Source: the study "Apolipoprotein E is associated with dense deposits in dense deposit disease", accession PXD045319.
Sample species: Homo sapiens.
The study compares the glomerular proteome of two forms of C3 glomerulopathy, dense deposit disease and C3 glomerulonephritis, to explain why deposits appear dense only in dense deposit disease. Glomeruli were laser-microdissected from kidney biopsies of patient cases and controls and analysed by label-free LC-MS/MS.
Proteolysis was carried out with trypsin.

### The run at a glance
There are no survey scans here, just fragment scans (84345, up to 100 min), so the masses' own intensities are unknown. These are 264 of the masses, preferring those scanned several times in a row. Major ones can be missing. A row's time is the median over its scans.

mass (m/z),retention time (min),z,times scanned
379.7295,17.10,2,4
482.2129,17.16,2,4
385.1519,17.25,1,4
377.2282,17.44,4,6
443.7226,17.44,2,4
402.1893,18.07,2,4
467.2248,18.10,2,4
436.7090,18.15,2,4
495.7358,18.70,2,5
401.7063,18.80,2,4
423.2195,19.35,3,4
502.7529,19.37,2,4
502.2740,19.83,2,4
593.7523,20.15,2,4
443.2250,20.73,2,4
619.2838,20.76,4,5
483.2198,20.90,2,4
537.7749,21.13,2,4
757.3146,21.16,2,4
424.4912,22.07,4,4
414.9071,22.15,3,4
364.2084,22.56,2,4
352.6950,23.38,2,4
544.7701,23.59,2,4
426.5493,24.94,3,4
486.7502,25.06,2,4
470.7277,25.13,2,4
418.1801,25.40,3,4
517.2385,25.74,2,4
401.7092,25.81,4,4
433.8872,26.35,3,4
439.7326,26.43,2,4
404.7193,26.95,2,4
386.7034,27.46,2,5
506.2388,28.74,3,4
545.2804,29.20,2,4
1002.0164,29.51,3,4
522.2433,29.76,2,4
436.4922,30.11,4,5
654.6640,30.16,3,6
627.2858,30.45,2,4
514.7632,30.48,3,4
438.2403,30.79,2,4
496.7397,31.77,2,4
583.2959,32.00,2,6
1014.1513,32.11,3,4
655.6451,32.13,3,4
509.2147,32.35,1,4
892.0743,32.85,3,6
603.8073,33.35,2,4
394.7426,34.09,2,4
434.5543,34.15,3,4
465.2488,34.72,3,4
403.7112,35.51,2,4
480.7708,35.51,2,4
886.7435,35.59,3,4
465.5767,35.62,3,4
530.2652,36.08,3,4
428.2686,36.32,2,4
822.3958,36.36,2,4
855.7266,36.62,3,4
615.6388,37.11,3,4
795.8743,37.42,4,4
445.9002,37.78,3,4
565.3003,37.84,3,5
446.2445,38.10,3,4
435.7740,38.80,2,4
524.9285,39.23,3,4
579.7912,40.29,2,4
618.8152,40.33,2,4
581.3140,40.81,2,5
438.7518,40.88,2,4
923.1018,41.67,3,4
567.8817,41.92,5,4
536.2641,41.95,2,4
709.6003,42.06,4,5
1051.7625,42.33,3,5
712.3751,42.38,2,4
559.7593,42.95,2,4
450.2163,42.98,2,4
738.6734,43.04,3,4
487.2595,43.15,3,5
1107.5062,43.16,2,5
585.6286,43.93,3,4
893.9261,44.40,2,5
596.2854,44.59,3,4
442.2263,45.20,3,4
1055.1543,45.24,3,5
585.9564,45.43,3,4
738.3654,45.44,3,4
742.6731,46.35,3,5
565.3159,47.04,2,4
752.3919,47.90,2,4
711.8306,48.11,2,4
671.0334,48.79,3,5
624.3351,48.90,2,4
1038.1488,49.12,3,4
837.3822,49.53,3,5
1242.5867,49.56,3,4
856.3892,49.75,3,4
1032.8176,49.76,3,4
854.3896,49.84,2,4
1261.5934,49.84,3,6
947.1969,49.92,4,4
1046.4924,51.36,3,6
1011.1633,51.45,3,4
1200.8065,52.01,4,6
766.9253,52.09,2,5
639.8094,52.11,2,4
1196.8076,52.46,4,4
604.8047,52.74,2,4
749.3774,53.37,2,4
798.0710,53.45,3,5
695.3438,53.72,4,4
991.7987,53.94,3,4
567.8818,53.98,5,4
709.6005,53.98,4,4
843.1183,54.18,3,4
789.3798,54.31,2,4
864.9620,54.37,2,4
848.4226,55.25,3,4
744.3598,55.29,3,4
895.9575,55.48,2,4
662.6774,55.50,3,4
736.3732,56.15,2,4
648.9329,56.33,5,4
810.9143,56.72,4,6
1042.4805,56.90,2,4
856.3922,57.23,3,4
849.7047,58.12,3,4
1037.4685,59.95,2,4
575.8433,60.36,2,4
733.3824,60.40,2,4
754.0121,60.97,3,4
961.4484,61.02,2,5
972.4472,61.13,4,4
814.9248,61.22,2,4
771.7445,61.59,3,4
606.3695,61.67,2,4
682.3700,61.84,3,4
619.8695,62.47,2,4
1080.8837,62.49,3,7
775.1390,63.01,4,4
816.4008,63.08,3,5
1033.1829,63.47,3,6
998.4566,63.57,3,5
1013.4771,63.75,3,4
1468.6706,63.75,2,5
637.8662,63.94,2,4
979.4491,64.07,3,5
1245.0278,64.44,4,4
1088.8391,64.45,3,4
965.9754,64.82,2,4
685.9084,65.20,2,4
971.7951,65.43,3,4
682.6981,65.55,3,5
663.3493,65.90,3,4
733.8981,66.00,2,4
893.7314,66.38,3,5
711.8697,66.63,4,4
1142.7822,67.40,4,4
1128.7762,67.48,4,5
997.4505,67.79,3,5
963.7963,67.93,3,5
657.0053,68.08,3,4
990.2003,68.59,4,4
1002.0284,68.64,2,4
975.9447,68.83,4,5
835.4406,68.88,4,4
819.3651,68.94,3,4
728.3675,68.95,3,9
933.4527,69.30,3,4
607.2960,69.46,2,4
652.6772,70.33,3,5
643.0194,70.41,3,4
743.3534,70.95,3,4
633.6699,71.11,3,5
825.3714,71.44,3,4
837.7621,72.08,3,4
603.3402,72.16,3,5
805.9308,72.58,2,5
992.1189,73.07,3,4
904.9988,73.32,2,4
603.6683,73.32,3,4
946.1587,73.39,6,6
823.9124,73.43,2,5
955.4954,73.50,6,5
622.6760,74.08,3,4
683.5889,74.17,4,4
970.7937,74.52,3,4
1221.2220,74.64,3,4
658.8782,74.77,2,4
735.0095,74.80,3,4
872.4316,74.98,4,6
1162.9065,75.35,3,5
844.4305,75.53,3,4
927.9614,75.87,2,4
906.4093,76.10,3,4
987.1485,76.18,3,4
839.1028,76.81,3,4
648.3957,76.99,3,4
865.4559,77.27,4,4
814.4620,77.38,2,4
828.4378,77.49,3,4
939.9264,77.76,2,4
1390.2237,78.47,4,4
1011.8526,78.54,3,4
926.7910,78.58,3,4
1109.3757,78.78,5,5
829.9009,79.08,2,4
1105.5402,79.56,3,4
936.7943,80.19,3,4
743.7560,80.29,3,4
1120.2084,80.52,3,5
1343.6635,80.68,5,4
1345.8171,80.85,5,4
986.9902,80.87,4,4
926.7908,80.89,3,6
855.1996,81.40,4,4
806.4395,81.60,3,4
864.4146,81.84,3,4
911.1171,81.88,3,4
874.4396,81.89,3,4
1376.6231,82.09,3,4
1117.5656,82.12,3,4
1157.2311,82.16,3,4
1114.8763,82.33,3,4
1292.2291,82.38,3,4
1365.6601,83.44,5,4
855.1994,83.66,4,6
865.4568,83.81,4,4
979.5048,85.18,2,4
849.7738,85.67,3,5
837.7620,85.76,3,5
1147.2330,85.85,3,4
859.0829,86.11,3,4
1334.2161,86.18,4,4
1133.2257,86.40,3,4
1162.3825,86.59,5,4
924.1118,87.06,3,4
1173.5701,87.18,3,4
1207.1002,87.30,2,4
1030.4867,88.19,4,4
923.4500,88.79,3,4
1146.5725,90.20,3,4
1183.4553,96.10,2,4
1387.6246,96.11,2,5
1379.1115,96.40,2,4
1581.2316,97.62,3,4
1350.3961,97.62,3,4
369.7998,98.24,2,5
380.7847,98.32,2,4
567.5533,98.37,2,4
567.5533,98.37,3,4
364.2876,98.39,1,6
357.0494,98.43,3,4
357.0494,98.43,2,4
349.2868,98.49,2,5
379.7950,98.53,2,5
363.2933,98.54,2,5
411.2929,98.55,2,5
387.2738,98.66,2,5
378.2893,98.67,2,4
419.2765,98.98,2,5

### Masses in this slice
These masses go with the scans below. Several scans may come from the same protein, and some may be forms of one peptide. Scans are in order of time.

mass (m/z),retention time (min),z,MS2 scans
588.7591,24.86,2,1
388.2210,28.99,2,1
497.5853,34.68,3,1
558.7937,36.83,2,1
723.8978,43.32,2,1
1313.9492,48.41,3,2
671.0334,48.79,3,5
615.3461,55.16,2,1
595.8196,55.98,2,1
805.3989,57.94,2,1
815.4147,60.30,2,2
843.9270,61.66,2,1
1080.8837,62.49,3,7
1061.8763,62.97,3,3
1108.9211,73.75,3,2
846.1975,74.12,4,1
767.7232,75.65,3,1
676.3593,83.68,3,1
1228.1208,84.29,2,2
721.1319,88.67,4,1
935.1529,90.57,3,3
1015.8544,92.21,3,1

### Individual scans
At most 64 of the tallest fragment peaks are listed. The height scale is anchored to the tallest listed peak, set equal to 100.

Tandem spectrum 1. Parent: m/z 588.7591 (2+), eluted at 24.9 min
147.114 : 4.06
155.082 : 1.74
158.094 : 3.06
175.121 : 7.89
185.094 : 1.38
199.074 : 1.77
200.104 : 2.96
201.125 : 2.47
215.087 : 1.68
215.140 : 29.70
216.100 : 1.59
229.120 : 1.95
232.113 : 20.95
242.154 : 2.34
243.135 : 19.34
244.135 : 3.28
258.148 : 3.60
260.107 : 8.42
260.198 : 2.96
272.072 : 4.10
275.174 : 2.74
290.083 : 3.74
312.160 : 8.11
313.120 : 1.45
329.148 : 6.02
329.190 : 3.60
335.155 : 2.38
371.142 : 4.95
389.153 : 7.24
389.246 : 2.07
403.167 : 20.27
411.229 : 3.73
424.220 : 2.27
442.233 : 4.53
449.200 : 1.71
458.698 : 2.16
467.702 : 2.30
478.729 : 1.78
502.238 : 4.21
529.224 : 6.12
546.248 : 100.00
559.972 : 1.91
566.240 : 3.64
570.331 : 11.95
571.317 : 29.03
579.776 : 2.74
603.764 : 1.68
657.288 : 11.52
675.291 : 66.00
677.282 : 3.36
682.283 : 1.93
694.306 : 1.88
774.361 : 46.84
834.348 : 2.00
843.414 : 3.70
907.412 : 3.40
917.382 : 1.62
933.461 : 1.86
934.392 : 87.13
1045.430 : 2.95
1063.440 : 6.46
Best match: LEC(+57.02)VEPNC(+57.02)R
Certainty: very high
Source protein: Ribosomal protein eL42-like (RPL36AL, Q969Q0) (or a close relative)
Peak annotations:
| m/z | ion |
|---|---|
| 175.121 | y1 |
| 335.155 | y2 |
| 449.200 | y3 |
| 546.248 | y4 |
| 675.291 | y5 |
| 774.361 | y6 |
| 934.392 | y7 |
| 467.702 | y7++ |
| 1063.440 | y8 |
| 243.135 | b2 |
| 403.167 | b3 |
| 502.238 | b4 |
| 158.094 | y1-NH3 |
| 529.224 | y4-NH3 |
| 657.288 | y5-H2O |
| 329.148 | y5-H2O++ |
| 917.382 | y7-NH3 |
| 458.698 | y7-H2O++ |
| 1045.430 | y8-H2O |
| 215.140 | a2 |
| 201.125 | internal VE-CO |
| 229.120 | internal VE |
| 232.113 | internal C(+57.02)V-CO |
| 260.107 | internal C(+57.02)V |
| 272.072 | internal EC(+57.02)-H2O |
| 290.083 | internal EC(+57.02) |
| 371.142 | internal EC(+57.02)V-H2O |
| 389.153 | internal EC(+57.02)V |

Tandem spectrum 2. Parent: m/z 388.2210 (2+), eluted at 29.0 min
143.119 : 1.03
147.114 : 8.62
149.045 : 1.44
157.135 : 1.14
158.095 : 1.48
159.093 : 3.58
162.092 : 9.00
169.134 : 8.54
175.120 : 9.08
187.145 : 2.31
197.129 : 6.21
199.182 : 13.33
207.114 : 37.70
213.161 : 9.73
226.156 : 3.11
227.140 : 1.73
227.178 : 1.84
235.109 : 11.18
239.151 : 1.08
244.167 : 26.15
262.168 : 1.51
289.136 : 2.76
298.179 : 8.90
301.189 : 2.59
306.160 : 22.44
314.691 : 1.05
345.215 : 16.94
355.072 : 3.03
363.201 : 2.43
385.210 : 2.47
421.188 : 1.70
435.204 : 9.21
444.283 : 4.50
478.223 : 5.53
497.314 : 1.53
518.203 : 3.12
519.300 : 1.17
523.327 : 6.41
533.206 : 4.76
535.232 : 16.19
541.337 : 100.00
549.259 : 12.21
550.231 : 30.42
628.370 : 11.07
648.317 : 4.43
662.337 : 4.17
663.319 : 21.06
Best match: FSPVTPK
Certainty: very high
Source protein: Zyxin (ZYX, Q15942)
Peak annotations:
| m/z | ion |
|---|---|
| 147.114 | y1 |
| 244.167 | y2 |
| 345.215 | y3 |
| 444.283 | y4 |
| 541.337 | y5 |
| 628.370 | y6 |
| 314.691 | y6++ |
| 235.109 | b2 |
| 226.156 | y2-H2O |
| 227.140 | y2-NH3 |
| 523.327 | y5-H2O |
| 262.168 | y5-H2O++ |
| 207.114 | a2 |
| 169.134 | internal PV-CO |
| 197.129 | internal PV |
| 298.179 | internal PVT |
| 385.210 | internal SPVT |

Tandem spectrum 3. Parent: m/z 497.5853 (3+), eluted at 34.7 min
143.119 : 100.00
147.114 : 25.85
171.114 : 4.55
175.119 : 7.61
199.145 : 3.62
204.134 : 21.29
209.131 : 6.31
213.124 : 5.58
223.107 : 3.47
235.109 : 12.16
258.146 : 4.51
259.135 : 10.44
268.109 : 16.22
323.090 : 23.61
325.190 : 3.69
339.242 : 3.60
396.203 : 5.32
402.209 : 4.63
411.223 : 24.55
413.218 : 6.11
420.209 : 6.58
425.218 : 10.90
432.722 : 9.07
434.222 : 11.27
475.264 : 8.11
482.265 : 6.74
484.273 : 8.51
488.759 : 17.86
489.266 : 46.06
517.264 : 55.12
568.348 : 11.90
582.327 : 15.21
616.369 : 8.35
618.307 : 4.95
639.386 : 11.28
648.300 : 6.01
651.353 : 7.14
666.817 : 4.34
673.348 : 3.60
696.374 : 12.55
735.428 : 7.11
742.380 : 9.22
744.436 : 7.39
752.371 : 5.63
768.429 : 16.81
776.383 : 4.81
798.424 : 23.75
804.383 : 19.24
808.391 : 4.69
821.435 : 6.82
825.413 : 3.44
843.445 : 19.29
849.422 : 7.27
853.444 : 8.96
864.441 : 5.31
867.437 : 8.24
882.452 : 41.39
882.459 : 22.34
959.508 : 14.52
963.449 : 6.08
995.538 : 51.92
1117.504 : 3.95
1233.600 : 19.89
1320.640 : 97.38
Best match: (+57.02)-ISNRPAFMPSEGK
Certainty: low
Other contenders: (+57.02)-LSNRPAFMPSEGK (low)
The sequence fits with Ile and with Leu.
Source protein: Alpha-actinin-4 (ACTN4, O43707) (or a close relative)
Peak annotations, assuming the first:
| m/z | ion |
|---|---|
| 147.114 | y1 |
| 204.134 | y2 |
| 420.209 | y4 |
| 517.264 | y5 |
| 259.135 | y5++ |
| 648.300 | y6 |
| 963.449 | y9 |
| 1233.600 | y11 |
| 1320.640 | y12 |
| 171.114 | b1 |
| 258.146 | b2 |
| 696.374 | b6 |
| 843.445 | b7 |
| 413.218 | b7-H2O++ |
| 143.119 | a1 |

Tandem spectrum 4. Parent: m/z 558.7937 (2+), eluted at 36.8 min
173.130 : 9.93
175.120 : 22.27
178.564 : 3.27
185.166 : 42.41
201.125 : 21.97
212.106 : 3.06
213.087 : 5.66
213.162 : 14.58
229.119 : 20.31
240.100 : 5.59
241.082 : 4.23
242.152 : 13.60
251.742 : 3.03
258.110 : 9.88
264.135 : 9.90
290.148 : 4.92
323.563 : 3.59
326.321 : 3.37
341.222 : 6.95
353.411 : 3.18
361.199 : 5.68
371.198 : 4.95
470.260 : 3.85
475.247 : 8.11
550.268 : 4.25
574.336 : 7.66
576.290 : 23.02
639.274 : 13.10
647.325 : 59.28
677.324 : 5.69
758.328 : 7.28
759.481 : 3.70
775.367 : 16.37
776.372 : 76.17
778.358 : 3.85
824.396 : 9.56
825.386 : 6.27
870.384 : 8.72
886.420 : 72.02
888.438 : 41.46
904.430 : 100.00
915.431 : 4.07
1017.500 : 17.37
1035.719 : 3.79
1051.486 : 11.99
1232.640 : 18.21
Best match: VLQEATNWR
Certainty: very high
Source protein: Dendrin (DDN, O94850)
Peak annotations:
| m/z | ion |
|---|---|
| 175.120 | y1 |
| 361.199 | y2 |
| 475.247 | y3 |
| 576.290 | y4 |
| 647.325 | y5 |
| 776.372 | y6 |
| 904.430 | y7 |
| 1017.500 | y8 |
| 213.162 | b2 |
| 341.222 | b3 |
| 470.260 | b4 |
| 886.420 | y7-H2O |
| 185.166 | a2 |
| 240.100 | internal QE-H2O |
| 242.152 | internal LQ |
| 258.110 | internal QE |

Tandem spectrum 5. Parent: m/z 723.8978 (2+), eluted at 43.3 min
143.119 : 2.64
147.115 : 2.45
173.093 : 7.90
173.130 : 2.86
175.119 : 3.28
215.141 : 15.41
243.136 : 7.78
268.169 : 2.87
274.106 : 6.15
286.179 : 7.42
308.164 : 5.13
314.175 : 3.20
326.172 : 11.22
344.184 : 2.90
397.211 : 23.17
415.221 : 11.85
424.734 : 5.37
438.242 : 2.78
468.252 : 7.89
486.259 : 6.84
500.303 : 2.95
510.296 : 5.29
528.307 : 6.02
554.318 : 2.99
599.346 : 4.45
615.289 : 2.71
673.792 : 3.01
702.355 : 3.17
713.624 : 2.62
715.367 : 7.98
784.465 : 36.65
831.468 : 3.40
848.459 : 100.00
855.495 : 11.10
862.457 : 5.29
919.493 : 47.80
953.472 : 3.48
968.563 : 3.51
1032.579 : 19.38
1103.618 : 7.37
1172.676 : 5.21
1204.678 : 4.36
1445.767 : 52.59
Best match: EITALAPSTM(+15.99)K(+27.99)IK
Certainty: moderate
Other contenders: EITALAPSTM(+15.99)KIK(+27.99) (very low)
The peaks do not settle the modification site.
Source protein: Actin, cytoplasmic 1 (ACTB, P60709) (or a close relative)
Peak annotations, assuming the first:
| m/z | ion |
|---|---|
| 147.115 | y1 |
| 848.459 | y7 |
| 424.734 | y7++ |
| 919.493 | y8 |
| 1032.579 | y9 |
| 1103.618 | y10 |
| 1204.678 | y11 |
| 243.136 | b2 |
| 344.184 | b3 |
| 415.221 | b4 |
| 528.307 | b5 |
| 599.346 | b6 |
| 784.465 | y7-CH4SO |
| 855.495 | y8-CH4SO |
| 326.172 | b3-H2O |
| 397.211 | b4-H2O |
| 510.296 | b5-H2O |
| 215.141 | a2 |
| 173.093 | internal TA |
| 268.169 | internal ITA-H2O |
| 286.179 | internal ITA |
| 702.355 | internal PSTM(+15.99)K(+27.99)I |

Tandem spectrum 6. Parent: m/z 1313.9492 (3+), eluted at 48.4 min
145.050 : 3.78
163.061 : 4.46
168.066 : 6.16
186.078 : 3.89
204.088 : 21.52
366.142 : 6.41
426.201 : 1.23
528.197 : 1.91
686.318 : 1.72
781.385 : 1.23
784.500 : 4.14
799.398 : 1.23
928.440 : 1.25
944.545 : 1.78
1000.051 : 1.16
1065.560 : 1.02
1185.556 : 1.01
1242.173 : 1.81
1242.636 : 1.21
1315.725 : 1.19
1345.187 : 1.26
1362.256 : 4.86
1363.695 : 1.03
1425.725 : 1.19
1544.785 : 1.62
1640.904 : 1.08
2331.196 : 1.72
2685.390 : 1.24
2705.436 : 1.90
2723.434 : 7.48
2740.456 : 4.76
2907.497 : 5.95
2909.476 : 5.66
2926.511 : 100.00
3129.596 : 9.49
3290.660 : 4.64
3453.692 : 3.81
Best match: ADGTVNQIEGEATPVN(+1216.42)LTEPAKLEVK
Certainty: high
Source protein: Apolipoprotein D (APOD, P05090)
Peak annotations:
| m/z | ion |
|---|---|
| 784.500 | y7 |
| 686.318 | b7 |
| 799.398 | b8 |
| 928.440 | b9 |
| 1185.556 | b12 |
| 426.201 | b5-H2O |
| 781.385 | b8-H2O |
| 2331.196 | b23-H2O |
| 168.066 | oxonium HexNAc-2H2O |
| 186.078 | oxonium HexNAc-H2O |
| 204.088 | oxonium HexNAc |
| 366.142 | oxonium HexHexNAc |
| 528.197 | oxonium Hex2HexNAc |
| 2723.434 | Y0 |
| 2926.511 | Y1 |
| 3129.596 | Y2 |
| 3453.692 | Y4 |

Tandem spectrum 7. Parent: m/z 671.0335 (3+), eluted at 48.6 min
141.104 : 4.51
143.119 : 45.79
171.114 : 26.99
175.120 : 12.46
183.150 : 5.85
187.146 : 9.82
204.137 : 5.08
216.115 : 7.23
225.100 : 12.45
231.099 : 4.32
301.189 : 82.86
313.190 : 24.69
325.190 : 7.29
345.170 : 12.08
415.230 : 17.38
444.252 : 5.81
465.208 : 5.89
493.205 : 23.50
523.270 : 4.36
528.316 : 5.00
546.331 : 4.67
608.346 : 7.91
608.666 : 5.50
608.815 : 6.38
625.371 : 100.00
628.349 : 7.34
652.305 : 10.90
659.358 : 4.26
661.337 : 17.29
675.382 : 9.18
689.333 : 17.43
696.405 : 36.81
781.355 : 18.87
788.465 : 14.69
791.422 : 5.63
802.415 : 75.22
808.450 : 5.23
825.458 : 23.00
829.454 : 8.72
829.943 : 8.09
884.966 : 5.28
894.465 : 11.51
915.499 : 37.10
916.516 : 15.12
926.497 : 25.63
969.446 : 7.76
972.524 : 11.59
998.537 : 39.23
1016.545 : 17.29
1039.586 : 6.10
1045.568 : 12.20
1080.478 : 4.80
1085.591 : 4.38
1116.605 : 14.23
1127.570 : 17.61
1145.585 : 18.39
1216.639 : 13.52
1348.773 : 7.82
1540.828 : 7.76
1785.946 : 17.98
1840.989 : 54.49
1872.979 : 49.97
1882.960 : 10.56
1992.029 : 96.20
Best match: no reliable match

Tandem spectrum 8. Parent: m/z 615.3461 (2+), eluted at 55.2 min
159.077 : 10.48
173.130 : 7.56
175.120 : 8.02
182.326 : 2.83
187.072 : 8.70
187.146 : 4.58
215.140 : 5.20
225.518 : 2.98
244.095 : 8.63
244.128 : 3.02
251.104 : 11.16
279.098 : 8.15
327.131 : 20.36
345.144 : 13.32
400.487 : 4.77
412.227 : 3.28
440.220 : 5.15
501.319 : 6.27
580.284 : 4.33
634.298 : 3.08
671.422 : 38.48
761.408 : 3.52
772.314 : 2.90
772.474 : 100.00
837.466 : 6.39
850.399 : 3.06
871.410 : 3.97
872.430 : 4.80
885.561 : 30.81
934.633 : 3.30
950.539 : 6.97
Best match: DAGTITGLNVLR
Certainty: very high
Source protein: Heat shock-related 70 kDa protein 2 (HSPA2, P54652)
Peak annotations:
| m/z | ion |
|---|---|
| 175.120 | y1 |
| 501.319 | y4 |
| 671.422 | y6 |
| 772.474 | y7 |
| 885.561 | y8 |
| 187.072 | b2 |
| 244.095 | b3 |
| 345.144 | b4 |
| 327.131 | b4-H2O |
| 440.220 | b5-H2O |
| 159.077 | a2 |
| 187.146 | internal TI-CO |
| 215.140 | internal TI |

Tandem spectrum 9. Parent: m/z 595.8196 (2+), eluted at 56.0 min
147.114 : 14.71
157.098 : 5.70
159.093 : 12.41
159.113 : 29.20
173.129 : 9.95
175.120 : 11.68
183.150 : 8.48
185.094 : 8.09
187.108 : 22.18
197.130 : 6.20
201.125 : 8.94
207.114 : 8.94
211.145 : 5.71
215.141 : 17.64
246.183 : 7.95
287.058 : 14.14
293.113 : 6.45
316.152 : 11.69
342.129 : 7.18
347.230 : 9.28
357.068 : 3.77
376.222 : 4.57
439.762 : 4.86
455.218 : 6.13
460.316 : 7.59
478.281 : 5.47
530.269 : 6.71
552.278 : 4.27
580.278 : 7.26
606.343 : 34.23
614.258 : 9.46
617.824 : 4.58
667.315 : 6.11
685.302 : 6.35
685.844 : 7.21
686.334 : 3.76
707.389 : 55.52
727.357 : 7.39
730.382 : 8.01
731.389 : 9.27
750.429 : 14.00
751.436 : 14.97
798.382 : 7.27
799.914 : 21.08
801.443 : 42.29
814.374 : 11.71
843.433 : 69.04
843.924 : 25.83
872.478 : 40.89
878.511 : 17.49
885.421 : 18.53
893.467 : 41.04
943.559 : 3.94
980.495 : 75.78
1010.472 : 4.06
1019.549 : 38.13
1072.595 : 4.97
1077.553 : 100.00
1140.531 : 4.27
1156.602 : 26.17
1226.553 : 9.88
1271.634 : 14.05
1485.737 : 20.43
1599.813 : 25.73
Best match: IPSWTGAGFVR
Certainty: very high
Source protein: Laminin subunit beta-1 (LAMB1, P07942)
Peak annotations:
| m/z | ion |
|---|---|
| 175.120 | y1 |
| 478.281 | y4 |
| 606.343 | y6 |
| 707.389 | y7 |
| 893.467 | y8 |
| 980.495 | y9 |
| 1077.553 | y10 |
| 211.145 | b2 |
| 530.269 | y10-H2O++ |
| 183.150 | a2 |
| 159.093 | Imm-W |

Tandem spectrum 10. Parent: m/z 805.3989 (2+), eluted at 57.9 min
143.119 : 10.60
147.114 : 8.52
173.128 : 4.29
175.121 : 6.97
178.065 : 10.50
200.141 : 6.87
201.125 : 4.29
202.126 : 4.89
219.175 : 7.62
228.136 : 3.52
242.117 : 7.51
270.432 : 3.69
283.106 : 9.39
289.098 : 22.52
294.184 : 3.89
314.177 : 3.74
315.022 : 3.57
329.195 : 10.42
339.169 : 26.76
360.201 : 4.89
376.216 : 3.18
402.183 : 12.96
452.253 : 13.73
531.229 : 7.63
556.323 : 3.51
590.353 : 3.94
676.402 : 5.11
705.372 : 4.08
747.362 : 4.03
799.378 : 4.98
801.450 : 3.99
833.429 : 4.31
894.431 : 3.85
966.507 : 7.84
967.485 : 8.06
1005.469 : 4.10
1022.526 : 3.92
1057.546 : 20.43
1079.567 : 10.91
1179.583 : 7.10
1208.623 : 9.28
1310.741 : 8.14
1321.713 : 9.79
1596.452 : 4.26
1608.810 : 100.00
Best match: C(+57.02)QLEINFN(+0.98)TLQTK
Certainty: high
Other contenders: C(+57.02)QLEIN(+0.98)FNTLQTK (very low)
The peaks do not settle the modification site.
Source protein: Alpha-actinin-4 (ACTN4, O43707) (or a close relative)
Peak annotations, assuming the first:
| m/z | ion |
|---|---|
| 147.114 | y1 |
| 376.216 | y3 |
| 590.353 | y5 |
| 705.372 | y6 |
| 966.507 | y8 |
| 1079.567 | y9 |
| 1208.623 | y10 |
| 1321.713 | y11 |
| 289.098 | b2 |
| 402.183 | b3 |
| 531.229 | b4 |

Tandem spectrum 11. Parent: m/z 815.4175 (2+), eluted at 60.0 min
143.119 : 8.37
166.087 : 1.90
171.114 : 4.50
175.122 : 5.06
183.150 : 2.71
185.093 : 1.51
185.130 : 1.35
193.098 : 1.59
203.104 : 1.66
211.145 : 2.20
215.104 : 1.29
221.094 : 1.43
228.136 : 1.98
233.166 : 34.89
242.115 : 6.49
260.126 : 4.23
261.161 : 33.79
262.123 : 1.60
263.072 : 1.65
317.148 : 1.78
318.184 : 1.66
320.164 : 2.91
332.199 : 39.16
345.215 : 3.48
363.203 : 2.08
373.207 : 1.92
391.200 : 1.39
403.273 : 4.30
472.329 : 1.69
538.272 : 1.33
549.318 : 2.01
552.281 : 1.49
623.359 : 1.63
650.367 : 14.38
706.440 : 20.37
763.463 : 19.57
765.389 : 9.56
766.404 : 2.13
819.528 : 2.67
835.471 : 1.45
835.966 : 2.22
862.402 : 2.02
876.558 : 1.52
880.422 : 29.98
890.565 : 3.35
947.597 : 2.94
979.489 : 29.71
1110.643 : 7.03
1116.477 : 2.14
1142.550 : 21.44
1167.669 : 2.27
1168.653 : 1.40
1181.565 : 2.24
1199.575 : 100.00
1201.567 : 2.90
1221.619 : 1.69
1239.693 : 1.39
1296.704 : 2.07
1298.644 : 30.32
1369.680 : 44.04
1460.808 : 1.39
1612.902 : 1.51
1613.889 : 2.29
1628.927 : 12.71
Best match: FIAVGYVDDTQFVR
Certainty: very high
Source protein: HLA class I histocompatibility antigen, A alpha chain (HLA-A, P04439)
Peak annotations:
| m/z | ion |
|---|---|
| 175.122 | y1 |
| 549.318 | y4 |
| 650.367 | y5 |
| 765.389 | y6 |
| 880.422 | y7 |
| 979.489 | y8 |
| 1142.550 | y9 |
| 1199.575 | y10 |
| 1298.644 | y11 |
| 1369.680 | y12 |
| 261.161 | b2 |
| 332.199 | b3 |
| 862.402 | y7-H2O |
| 1181.565 | y10-H2O |
| 233.166 | a2 |
| 143.119 | internal AV-CO |
| 171.114 | internal AV |
| 185.130 | internal IA |
| 193.098 | internal GY-CO |
| 215.104 | internal VD |
| 221.094 | internal GY |
| 228.136 | internal AVG |
| 320.164 | internal VGY |
| 391.200 | internal AVGY |

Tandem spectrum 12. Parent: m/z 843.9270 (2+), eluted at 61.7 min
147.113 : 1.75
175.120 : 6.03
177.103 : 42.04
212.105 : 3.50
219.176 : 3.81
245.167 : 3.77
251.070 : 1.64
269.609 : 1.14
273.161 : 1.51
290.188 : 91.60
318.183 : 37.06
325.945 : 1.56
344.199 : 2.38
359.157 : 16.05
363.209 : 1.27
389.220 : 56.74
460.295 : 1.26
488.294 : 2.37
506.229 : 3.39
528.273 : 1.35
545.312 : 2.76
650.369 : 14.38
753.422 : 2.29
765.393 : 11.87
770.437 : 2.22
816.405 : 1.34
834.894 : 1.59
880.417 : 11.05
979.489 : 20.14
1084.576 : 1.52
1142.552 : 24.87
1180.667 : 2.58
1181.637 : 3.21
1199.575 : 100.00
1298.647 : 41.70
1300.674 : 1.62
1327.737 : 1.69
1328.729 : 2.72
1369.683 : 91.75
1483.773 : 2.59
Against scan 11, the neutral mass is about 57.02 Da heavier. Shared peaks include scan 11's y5, y6, y7, y8, y9, y10, y11 and y12. Moved by the same mass: scan 11's b2 to 318.183, b3 to 389.220.
Best match: (+57.02)-FIAVGYVDDTQFVR
Certainty: moderate
Source protein: HLA class I histocompatibility antigen, A alpha chain (HLA-A, P04439), if the peptide is right
Peak annotations:
| m/z | ion |
|---|---|
| 175.120 | y1 |
| 650.369 | y5 |
| 765.393 | y6 |
| 880.417 | y7 |
| 979.489 | y8 |
| 1142.552 | y9 |
| 1199.575 | y10 |
| 1298.647 | y11 |
| 1369.683 | y12 |
| 318.183 | b2 |
| 389.220 | b3 |
| 488.294 | b4 |
| 545.312 | b5 |
| 177.103 | a1 |
| 290.188 | a2 |
| 460.295 | a4 |

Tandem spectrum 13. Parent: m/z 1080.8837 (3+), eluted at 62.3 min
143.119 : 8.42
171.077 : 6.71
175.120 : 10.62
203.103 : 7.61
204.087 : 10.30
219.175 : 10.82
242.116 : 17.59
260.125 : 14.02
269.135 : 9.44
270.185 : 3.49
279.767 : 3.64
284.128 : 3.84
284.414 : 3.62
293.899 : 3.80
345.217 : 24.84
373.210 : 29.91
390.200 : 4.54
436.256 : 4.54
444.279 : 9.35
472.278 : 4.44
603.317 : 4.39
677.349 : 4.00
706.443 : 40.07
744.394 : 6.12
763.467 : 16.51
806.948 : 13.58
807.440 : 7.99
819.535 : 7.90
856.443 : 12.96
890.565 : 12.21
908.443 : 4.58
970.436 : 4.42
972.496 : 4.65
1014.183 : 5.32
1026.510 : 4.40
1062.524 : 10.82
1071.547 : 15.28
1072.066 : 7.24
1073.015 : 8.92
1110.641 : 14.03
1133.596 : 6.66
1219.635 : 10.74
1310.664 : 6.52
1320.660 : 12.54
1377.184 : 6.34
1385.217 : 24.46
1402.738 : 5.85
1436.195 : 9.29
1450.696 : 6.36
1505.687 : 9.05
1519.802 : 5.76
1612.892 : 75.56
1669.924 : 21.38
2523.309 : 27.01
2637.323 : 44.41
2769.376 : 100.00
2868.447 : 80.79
Best match: TTGIVMDSGDGVTH(+57.02)TVPIYEGYALPHAILR
Certainty: very low
Source protein: Actin, cytoplasmic 1 (ACTB, P60709) (or a close relative), if the peptide is right
Peak annotations:
| m/z | ion |
|---|---|
| 175.120 | y1 |
| 706.443 | y6 |
| 890.565 | y8 |
| 1110.641 | y10 |
| 1402.738 | y12 |
| 1612.892 | y14 |
| 806.948 | y14++ |
| 2523.309 | y23 |
| 2769.376 | y25 |
| 2868.447 | y26 |
| 203.103 | b2 |
| 260.125 | b3 |
| 373.210 | b4 |
| 472.278 | b5 |
| 603.317 | b6 |
| 1310.664 | y24-H2O++ |
| 242.116 | b3-H2O |
| 345.217 | a4 |
| 270.185 | internal GIV |

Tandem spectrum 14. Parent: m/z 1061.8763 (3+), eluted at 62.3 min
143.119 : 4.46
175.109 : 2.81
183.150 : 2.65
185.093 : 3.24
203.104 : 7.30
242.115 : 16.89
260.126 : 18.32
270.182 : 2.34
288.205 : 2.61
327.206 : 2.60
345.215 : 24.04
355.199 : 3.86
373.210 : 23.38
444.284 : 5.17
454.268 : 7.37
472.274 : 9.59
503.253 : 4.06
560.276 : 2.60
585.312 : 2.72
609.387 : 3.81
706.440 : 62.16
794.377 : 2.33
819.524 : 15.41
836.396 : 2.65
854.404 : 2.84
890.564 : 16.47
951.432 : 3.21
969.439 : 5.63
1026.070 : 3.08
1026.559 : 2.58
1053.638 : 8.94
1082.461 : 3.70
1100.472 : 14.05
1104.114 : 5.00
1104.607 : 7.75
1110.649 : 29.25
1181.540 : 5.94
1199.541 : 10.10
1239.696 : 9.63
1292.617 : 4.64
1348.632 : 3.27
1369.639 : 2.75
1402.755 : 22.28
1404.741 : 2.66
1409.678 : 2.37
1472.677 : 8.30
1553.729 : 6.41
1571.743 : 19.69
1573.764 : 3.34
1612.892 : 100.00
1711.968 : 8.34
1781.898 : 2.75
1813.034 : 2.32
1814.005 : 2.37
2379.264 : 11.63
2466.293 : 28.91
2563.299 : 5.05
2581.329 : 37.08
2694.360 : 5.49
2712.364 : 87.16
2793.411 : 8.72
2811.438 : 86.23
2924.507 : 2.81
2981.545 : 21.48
Best match: TTGIVMDSGDGVTHTVPIYEGYALPHAILR
Certainty: very high
Source protein: Actin, cytoplasmic 1 (ACTB, P60709) (or a close relative)
Peak annotations:
| m/z | ion |
|---|---|
| 288.205 | y2 |
| 609.387 | y5 |
| 706.440 | y6 |
| 819.524 | y7 |
| 890.564 | y8 |
| 1053.638 | y9 |
| 1110.649 | y10 |
| 1239.696 | y11 |
| 1402.755 | y12 |
| 1612.892 | y14 |
| 1711.968 | y15 |
| 1813.034 | y16 |
| 1026.070 | y18++ |
| 1104.114 | y20++ |
| 2379.264 | y22 |
| 2466.293 | y23 |
| 2581.329 | y24 |
| 2712.364 | y25 |
| 2811.438 | y26 |
| 2924.507 | y27 |
| 2981.545 | y28 |
| 203.104 | b2 |
| 260.126 | b3 |
| 373.210 | b4 |
| 472.274 | b5 |
| 1472.677 | b15 |
| 1571.743 | b16 |
| 1781.898 | b18 |
| 345.215 | y6-NH3++ |
| 2563.299 | y24-H2O |
| 2694.360 | y25-H2O |
| 2793.411 | y26-H2O |
| 185.093 | b2-H2O |
| 242.115 | b3-H2O |
| 355.199 | b4-H2O |
| 454.268 | b5-H2O |
| 585.312 | b6-H2O |
| 1553.729 | b16-H2O |
| 175.109 | a2 |
| 444.284 | a5 |
| 270.182 | internal GIV |
| 503.253 | internal PIYE |
| 560.276 | internal PIYEG |
| 1104.607 | y20++ isotope |

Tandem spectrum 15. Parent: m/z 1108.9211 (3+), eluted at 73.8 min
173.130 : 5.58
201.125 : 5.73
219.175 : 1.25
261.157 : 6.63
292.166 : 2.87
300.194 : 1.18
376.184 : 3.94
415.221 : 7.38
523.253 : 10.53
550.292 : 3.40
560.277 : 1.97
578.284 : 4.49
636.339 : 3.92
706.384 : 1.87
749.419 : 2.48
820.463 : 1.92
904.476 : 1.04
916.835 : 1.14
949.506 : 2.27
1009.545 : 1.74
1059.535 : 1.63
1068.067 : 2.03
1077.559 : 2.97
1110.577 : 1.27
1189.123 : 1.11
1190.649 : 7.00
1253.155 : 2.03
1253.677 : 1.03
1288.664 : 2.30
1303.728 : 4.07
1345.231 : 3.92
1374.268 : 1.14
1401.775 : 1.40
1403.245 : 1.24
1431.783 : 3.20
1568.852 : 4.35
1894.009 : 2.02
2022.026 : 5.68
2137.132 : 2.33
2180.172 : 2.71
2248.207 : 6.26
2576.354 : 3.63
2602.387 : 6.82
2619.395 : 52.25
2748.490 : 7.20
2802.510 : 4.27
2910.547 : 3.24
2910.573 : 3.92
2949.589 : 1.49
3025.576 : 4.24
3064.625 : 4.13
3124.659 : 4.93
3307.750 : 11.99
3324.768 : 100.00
Best match: SIVDYKPNLDLLEQQHQLIQEALIFDNK
Certainty: very high
Source protein: Alpha-actinin-4 (ACTN4, O43707)
Peak annotations:
| m/z | ion |
|---|---|
| 261.157 | y2 |
| 376.184 | y3 |
| 523.253 | y4 |
| 636.339 | y5 |
| 749.419 | y6 |
| 820.463 | y7 |
| 949.506 | y8 |
| 1077.559 | y9 |
| 1190.649 | y10 |
| 1303.728 | y11 |
| 1431.783 | y12 |
| 1568.852 | y13 |
| 2180.172 | y18 |
| 2619.395 | y22 |
| 2910.547 | y24 |
| 3025.576 | y25 |
| 3124.659 | y26 |
| 201.125 | b2 |
| 300.194 | b3 |
| 415.221 | b4 |
| 578.284 | b5 |
| 706.384 | b6 |
| 2022.026 | b17 |
| 1068.067 | b18++ |
| 2248.207 | b19 |
| 1253.155 | b21++ |
| 2576.354 | b22 |
| 1288.664 | b22++ |
| 1345.231 | b23++ |
| 2802.510 | b24 |
| 1401.775 | b24++ |
| 2949.589 | b25 |
| 3064.625 | b26 |
| 904.476 | y15-NH3++ |
| 2602.387 | y22-NH3 |
| 560.277 | b5-H2O |
| 173.130 | a2 |
| 550.292 | a5 |
| 3324.768 | parent |
| 292.166 | internal YK |

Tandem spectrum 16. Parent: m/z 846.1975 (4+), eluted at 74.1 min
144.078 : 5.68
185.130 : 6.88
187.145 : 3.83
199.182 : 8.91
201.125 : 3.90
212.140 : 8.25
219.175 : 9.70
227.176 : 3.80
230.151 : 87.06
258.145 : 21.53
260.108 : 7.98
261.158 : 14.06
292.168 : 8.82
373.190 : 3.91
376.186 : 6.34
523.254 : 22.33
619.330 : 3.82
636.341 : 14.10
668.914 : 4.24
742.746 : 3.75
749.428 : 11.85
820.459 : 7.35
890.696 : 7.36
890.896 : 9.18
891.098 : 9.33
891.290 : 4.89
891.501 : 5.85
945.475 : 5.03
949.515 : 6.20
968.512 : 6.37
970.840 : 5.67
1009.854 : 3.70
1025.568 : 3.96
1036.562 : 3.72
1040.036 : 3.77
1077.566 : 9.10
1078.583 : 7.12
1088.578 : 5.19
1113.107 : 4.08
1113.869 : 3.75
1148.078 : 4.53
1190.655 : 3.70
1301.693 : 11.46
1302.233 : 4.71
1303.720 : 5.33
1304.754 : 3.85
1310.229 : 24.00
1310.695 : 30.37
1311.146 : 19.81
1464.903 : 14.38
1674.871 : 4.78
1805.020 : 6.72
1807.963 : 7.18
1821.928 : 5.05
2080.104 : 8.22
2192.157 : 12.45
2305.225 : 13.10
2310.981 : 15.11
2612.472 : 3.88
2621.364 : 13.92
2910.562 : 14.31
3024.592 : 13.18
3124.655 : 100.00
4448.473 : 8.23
Best match: (+57.02)-SIVDYKPNLDLLEQQHQLIQEALIFDNK
Certainty: very low
Source protein: Alpha-actinin-4 (ACTN4, O43707), if the peptide is right
Peak annotations:
| m/z | ion |
|---|---|
| 261.158 | y2 |
| 376.186 | y3 |
| 523.254 | y4 |
| 636.341 | y5 |
| 749.428 | y6 |
| 820.459 | y7 |
| 949.515 | y8 |
| 1077.566 | y9 |
| 1190.655 | y10 |
| 1303.720 | y11 |
| 2910.562 | y24 |
| 3124.655 | y26 |
| 258.145 | b2 |
| 1040.036 | b17++ |
| 2192.157 | b18 |
| 2305.225 | b19 |
| 1807.963 | y15-NH3 |
| 968.512 | y16-H2O++ |
| 1301.693 | y22-NH3++ |
| 230.151 | a2 |
| 185.130 | internal AL |
| 199.182 | internal LL-CO |
| 227.176 | internal LL |
| 292.168 | internal YK |

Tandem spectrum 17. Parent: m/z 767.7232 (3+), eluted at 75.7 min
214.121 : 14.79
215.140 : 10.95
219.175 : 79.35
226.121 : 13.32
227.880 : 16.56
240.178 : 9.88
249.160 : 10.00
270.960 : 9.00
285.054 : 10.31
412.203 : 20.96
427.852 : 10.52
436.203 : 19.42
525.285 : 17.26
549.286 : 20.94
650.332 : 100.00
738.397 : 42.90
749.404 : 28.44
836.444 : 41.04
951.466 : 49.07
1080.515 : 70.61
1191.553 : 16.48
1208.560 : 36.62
Best match: LEPQWINVLQEDSVTLTC(+57.02)R
Certainty: high
Source protein: Low affinity immunoglobulin gamma Fc region receptor II-b (FCGR2B, P31994) (or a close relative)
Peak annotations:
| m/z | ion |
|---|---|
| 436.203 | y3 |
| 549.286 | y4 |
| 650.332 | y5 |
| 749.404 | y6 |
| 836.444 | y7 |
| 951.466 | y8 |
| 1080.515 | y9 |
| 1208.560 | y10 |
| 1191.553 | y10-NH3 |
| 215.140 | a2 |
| 214.121 | internal NV |
| 226.121 | internal PQ |
| 412.203 | internal PQW |
| 525.285 | internal PQWI |
| 738.397 | internal PQWINV |

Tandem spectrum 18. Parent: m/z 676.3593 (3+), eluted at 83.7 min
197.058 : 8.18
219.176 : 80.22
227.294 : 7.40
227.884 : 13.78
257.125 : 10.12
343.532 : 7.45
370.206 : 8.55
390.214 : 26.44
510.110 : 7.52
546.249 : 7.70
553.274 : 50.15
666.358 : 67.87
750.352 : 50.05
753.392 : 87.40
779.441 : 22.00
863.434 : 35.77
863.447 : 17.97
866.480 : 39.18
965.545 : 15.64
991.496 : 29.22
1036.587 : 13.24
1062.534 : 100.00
Best match: TPAM(+15.99)YVAIQAVLSLYASGR
Certainty: moderate
Other contenders: TP(+15.99)AMYVAIQAVLSLYASGR (very low)
The peaks do not settle the modification site.
Source protein: Actin, cytoplasmic 1 (ACTB, P60709) (or a close relative)
Peak annotations, assuming the first:
| m/z | ion |
|---|---|
| 390.214 | y4 |
| 553.274 | y5 |
| 666.358 | y6 |
| 753.392 | y7 |
| 866.480 | y8 |
| 965.545 | y9 |
| 1036.587 | y10 |
| 750.352 | b7 |
| 863.434 | b8 |
| 991.496 | b9 |
| 1062.534 | b10 |

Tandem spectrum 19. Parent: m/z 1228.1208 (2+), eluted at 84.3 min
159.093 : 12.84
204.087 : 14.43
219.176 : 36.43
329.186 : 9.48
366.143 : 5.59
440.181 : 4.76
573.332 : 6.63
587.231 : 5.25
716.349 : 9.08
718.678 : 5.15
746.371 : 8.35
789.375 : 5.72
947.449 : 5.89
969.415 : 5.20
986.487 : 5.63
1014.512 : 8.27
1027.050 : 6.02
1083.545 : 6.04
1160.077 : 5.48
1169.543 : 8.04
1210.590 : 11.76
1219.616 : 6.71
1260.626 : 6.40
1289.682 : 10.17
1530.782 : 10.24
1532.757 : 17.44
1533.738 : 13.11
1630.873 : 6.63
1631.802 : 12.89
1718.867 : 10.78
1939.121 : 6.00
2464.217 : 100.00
Best match: none found

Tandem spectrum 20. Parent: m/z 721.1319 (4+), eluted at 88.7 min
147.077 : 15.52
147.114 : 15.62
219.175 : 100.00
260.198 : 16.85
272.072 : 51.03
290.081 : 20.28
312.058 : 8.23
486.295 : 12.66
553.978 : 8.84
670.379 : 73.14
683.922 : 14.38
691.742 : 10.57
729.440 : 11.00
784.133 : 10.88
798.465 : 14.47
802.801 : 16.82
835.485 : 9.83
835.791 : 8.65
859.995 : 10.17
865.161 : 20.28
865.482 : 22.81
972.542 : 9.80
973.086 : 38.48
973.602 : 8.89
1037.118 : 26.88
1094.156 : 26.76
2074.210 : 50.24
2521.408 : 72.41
Best match: EC(+57.02)AN(+0.98)GYLELLDHVLLTLQKPSPELK
Certainty: moderate
Other contenders: EC(+57.02)ANGYLELLDHVLLTLQ(+0.98)KPSPELK (very low)
The peaks do not settle the modification site.
Source protein: Talin-1 (TLN1, Q9Y490), if the peptide is right
Peak annotations, assuming the first:
| m/z | ion |
|---|---|
| 147.114 | y1 |
| 260.198 | y2 |
| 486.295 | y4 |
| 670.379 | y6 |
| 798.465 | y7 |
| 683.922 | y12++ |
| 1037.118 | y18++ |
| 691.742 | y18+++ |
| 729.440 | y19+++ |
| 802.801 | y21+++ |
| 2521.408 | y22 |
| 290.081 | b2 |
| 272.072 | b2-H2O |

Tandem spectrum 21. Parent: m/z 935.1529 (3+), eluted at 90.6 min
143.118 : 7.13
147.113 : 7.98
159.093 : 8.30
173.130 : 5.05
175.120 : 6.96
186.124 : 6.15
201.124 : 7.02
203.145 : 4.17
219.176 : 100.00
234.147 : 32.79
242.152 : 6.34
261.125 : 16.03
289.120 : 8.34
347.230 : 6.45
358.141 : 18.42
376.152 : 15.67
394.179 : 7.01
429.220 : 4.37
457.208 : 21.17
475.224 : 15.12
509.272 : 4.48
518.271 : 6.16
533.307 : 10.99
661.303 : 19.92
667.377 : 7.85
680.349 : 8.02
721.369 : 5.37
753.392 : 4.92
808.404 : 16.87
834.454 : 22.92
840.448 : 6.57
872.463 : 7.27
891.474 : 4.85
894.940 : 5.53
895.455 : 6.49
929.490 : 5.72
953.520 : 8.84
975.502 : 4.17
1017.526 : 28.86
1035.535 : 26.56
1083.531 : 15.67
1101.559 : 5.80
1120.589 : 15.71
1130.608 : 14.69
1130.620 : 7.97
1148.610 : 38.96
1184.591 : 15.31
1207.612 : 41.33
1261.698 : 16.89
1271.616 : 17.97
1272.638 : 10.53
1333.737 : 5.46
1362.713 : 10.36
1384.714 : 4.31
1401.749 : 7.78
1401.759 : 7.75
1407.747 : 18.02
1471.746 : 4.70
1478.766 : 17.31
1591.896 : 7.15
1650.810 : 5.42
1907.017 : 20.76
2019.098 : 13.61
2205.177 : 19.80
Best match: (+57.02)-KYSVWIGGSILASLSTFQQM(+15.99)WISK
Certainty: moderate
Other contenders: K(+57.02)YSVWIGGSILASLSTFQQM(+15.99)WISK (very low)
The peaks do not settle the modification site.
Source protein: Actin, cytoplasmic 1 (ACTB, P60709) (or a close relative)
Peak annotations, assuming the first:
| m/z | ion |
|---|---|
| 147.113 | y1 |
| 234.147 | y2 |
| 347.230 | y3 |
| 533.307 | y4 |
| 680.349 | y5 |
| 808.404 | y6 |
| 1083.531 | y8 |
| 1184.591 | y9 |
| 1271.616 | y10 |
| 1384.714 | y11 |
| 1471.746 | y12 |
| 186.124 | b1 |
| 721.369 | b5 |
| 834.454 | b6 |
| 891.474 | b7 |
| 1035.535 | b9 |
| 518.271 | b9++ |
| 1148.610 | b10 |
| 1261.698 | b11 |
| 872.463 | y7-CH4SO |
| 1120.589 | y9-CH4SO |
| 1207.612 | y10-CH4SO |
| 1478.766 | y13-CH4SO |
| 2019.098 | y19-CH4SO |
| 2205.177 | y20-CH4SO |
| 1017.526 | b9-H2O |
| 1130.608 | b10-H2O |
| 1401.749 | b13-H2O |
| 929.490 | parent-NH3+++ |
| 159.093 | Imm-W |

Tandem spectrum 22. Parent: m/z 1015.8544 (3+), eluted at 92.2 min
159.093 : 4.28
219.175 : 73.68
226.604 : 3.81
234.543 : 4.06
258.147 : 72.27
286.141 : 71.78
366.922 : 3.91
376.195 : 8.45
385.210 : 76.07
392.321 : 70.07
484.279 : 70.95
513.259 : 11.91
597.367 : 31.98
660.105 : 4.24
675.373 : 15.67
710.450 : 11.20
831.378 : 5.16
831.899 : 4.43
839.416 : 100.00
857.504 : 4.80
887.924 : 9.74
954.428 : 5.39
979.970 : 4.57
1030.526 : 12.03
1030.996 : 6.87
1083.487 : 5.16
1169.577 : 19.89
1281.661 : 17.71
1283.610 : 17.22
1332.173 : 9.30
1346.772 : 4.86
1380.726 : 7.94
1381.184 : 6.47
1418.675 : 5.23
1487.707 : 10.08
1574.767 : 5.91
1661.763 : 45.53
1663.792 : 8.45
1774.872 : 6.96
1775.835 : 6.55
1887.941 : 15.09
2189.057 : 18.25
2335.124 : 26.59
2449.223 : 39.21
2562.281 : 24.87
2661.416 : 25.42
Best match: (+57.02)-DLVVLLFETALLSSGFSLEDPQTHSNR
Certainty: moderate
Source protein: Heat shock protein HSP 90-beta (HSP90AB1, P08238), if the peptide is right
Peak annotations:
| m/z | ion |
|---|---|
| 376.195 | y3 |
| 513.259 | y4 |
| 839.416 | y7 |
| 954.428 | y8 |
| 1083.487 | y9 |
| 1283.610 | y11 |
| 1487.707 | y13 |
| 1661.763 | y15 |
| 831.378 | y15++ |
| 1774.872 | y16 |
| 887.924 | y16++ |
| 1887.941 | y17 |
| 979.970 | y18++ |
| 1030.526 | y19++ |
| 2189.057 | y20 |
| 2449.223 | y22 |
| 2562.281 | y23 |
| 1281.661 | y23++ |
| 2661.416 | y24 |
| 1380.726 | y25++ |
| 286.141 | b2 |
| 385.210 | b3 |
| 484.279 | b4 |
| 597.367 | b5 |
| 710.450 | b6 |
| 857.504 | b7 |
| 258.147 | a2 |

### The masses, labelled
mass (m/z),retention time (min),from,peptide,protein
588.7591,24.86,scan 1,LEC(+57.02)VEPNC(+57.02)R,RPL36AL (or a close relative)
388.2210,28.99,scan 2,FSPVTPK,ZYX
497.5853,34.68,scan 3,(+57.02)-ISNRPAFMPSEGK (I or L uncertain),ACTN4 (or a close relative)
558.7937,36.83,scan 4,VLQEATNWR,DDN
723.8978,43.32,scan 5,EITALAPSTM(+15.99)K(+27.99)IK (site uncertain),ACTB (or a close relative)
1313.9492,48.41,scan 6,ADGTVNQIEGEATPVN(+1216.42)LTEPAKLEVK,APOD
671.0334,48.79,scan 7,unlabelled,-
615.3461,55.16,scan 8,DAGTITGLNVLR,HSPA2
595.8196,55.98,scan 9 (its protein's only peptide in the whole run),IPSWTGAGFVR,LAMB1 (rests on one peptide)
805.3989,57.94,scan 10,C(+57.02)QLEINFN(+0.98)TLQTK (site uncertain),ACTN4 (or a close relative)
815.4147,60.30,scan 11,FIAVGYVDDTQFVR,HLA-A
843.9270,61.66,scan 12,(+57.02)-FIAVGYVDDTQFVR (uncertain),"HLA-A, if the peptide is right"
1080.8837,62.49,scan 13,TTGIVMDSGDGVTH(+57.02)TVPIYEGYALPHAILR (only a guess),"ACTB (or a close relative), if the peptide is right"
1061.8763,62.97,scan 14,TTGIVMDSGDGVTHTVPIYEGYALPHAILR,ACTB (or a close relative)
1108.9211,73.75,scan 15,SIVDYKPNLDLLEQQHQLIQEALIFDNK,ACTN4
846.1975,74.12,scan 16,(+57.02)-SIVDYKPNLDLLEQQHQLIQEALIFDNK (only a guess),"ACTN4, if the peptide is right"
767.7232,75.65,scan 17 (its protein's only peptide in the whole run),LEPQWINVLQEDSVTLTC(+57.02)R,FCGR2B (or a close relative) (rests on one peptide)
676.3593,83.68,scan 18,TPAM(+15.99)YVAIQAVLSLYASGR (site uncertain),ACTB (or a close relative)
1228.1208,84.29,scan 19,unlabelled,-
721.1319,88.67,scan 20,EC(+57.02)AN(+0.98)GYLELLDHVLLTLQKPSPELK (uncertain),"TLN1, if the peptide is right"
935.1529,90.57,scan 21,(+57.02)-KYSVWIGGSILASLSTFQQM(+15.99)WISK (site uncertain),ACTB (or a close relative)
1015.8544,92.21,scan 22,(+57.02)-DLVVLLFETALLSSGFSLEDPQTHSNR (uncertain),"HSP90AB1, if the peptide is right"

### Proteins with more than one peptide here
- Scans 3, 10 and 15: 3 peptides of Alpha-actinin-4 (ACTN4, O43707). These scans cover residues 351-363, 366-378 and 696-723 of its 911 residues. 2 of the peptides could also come from a close relative. Scan 16 may belong here too.
- Scans 5, 14, 18 and 21: 4 peptides of Actin, cytoplasmic 1 (ACTB, P60709). These scans cover residues 129-177, 316-328 and 336-359 of its 375 residues. Each could also come from a close relative. Scan 13 may belong here too.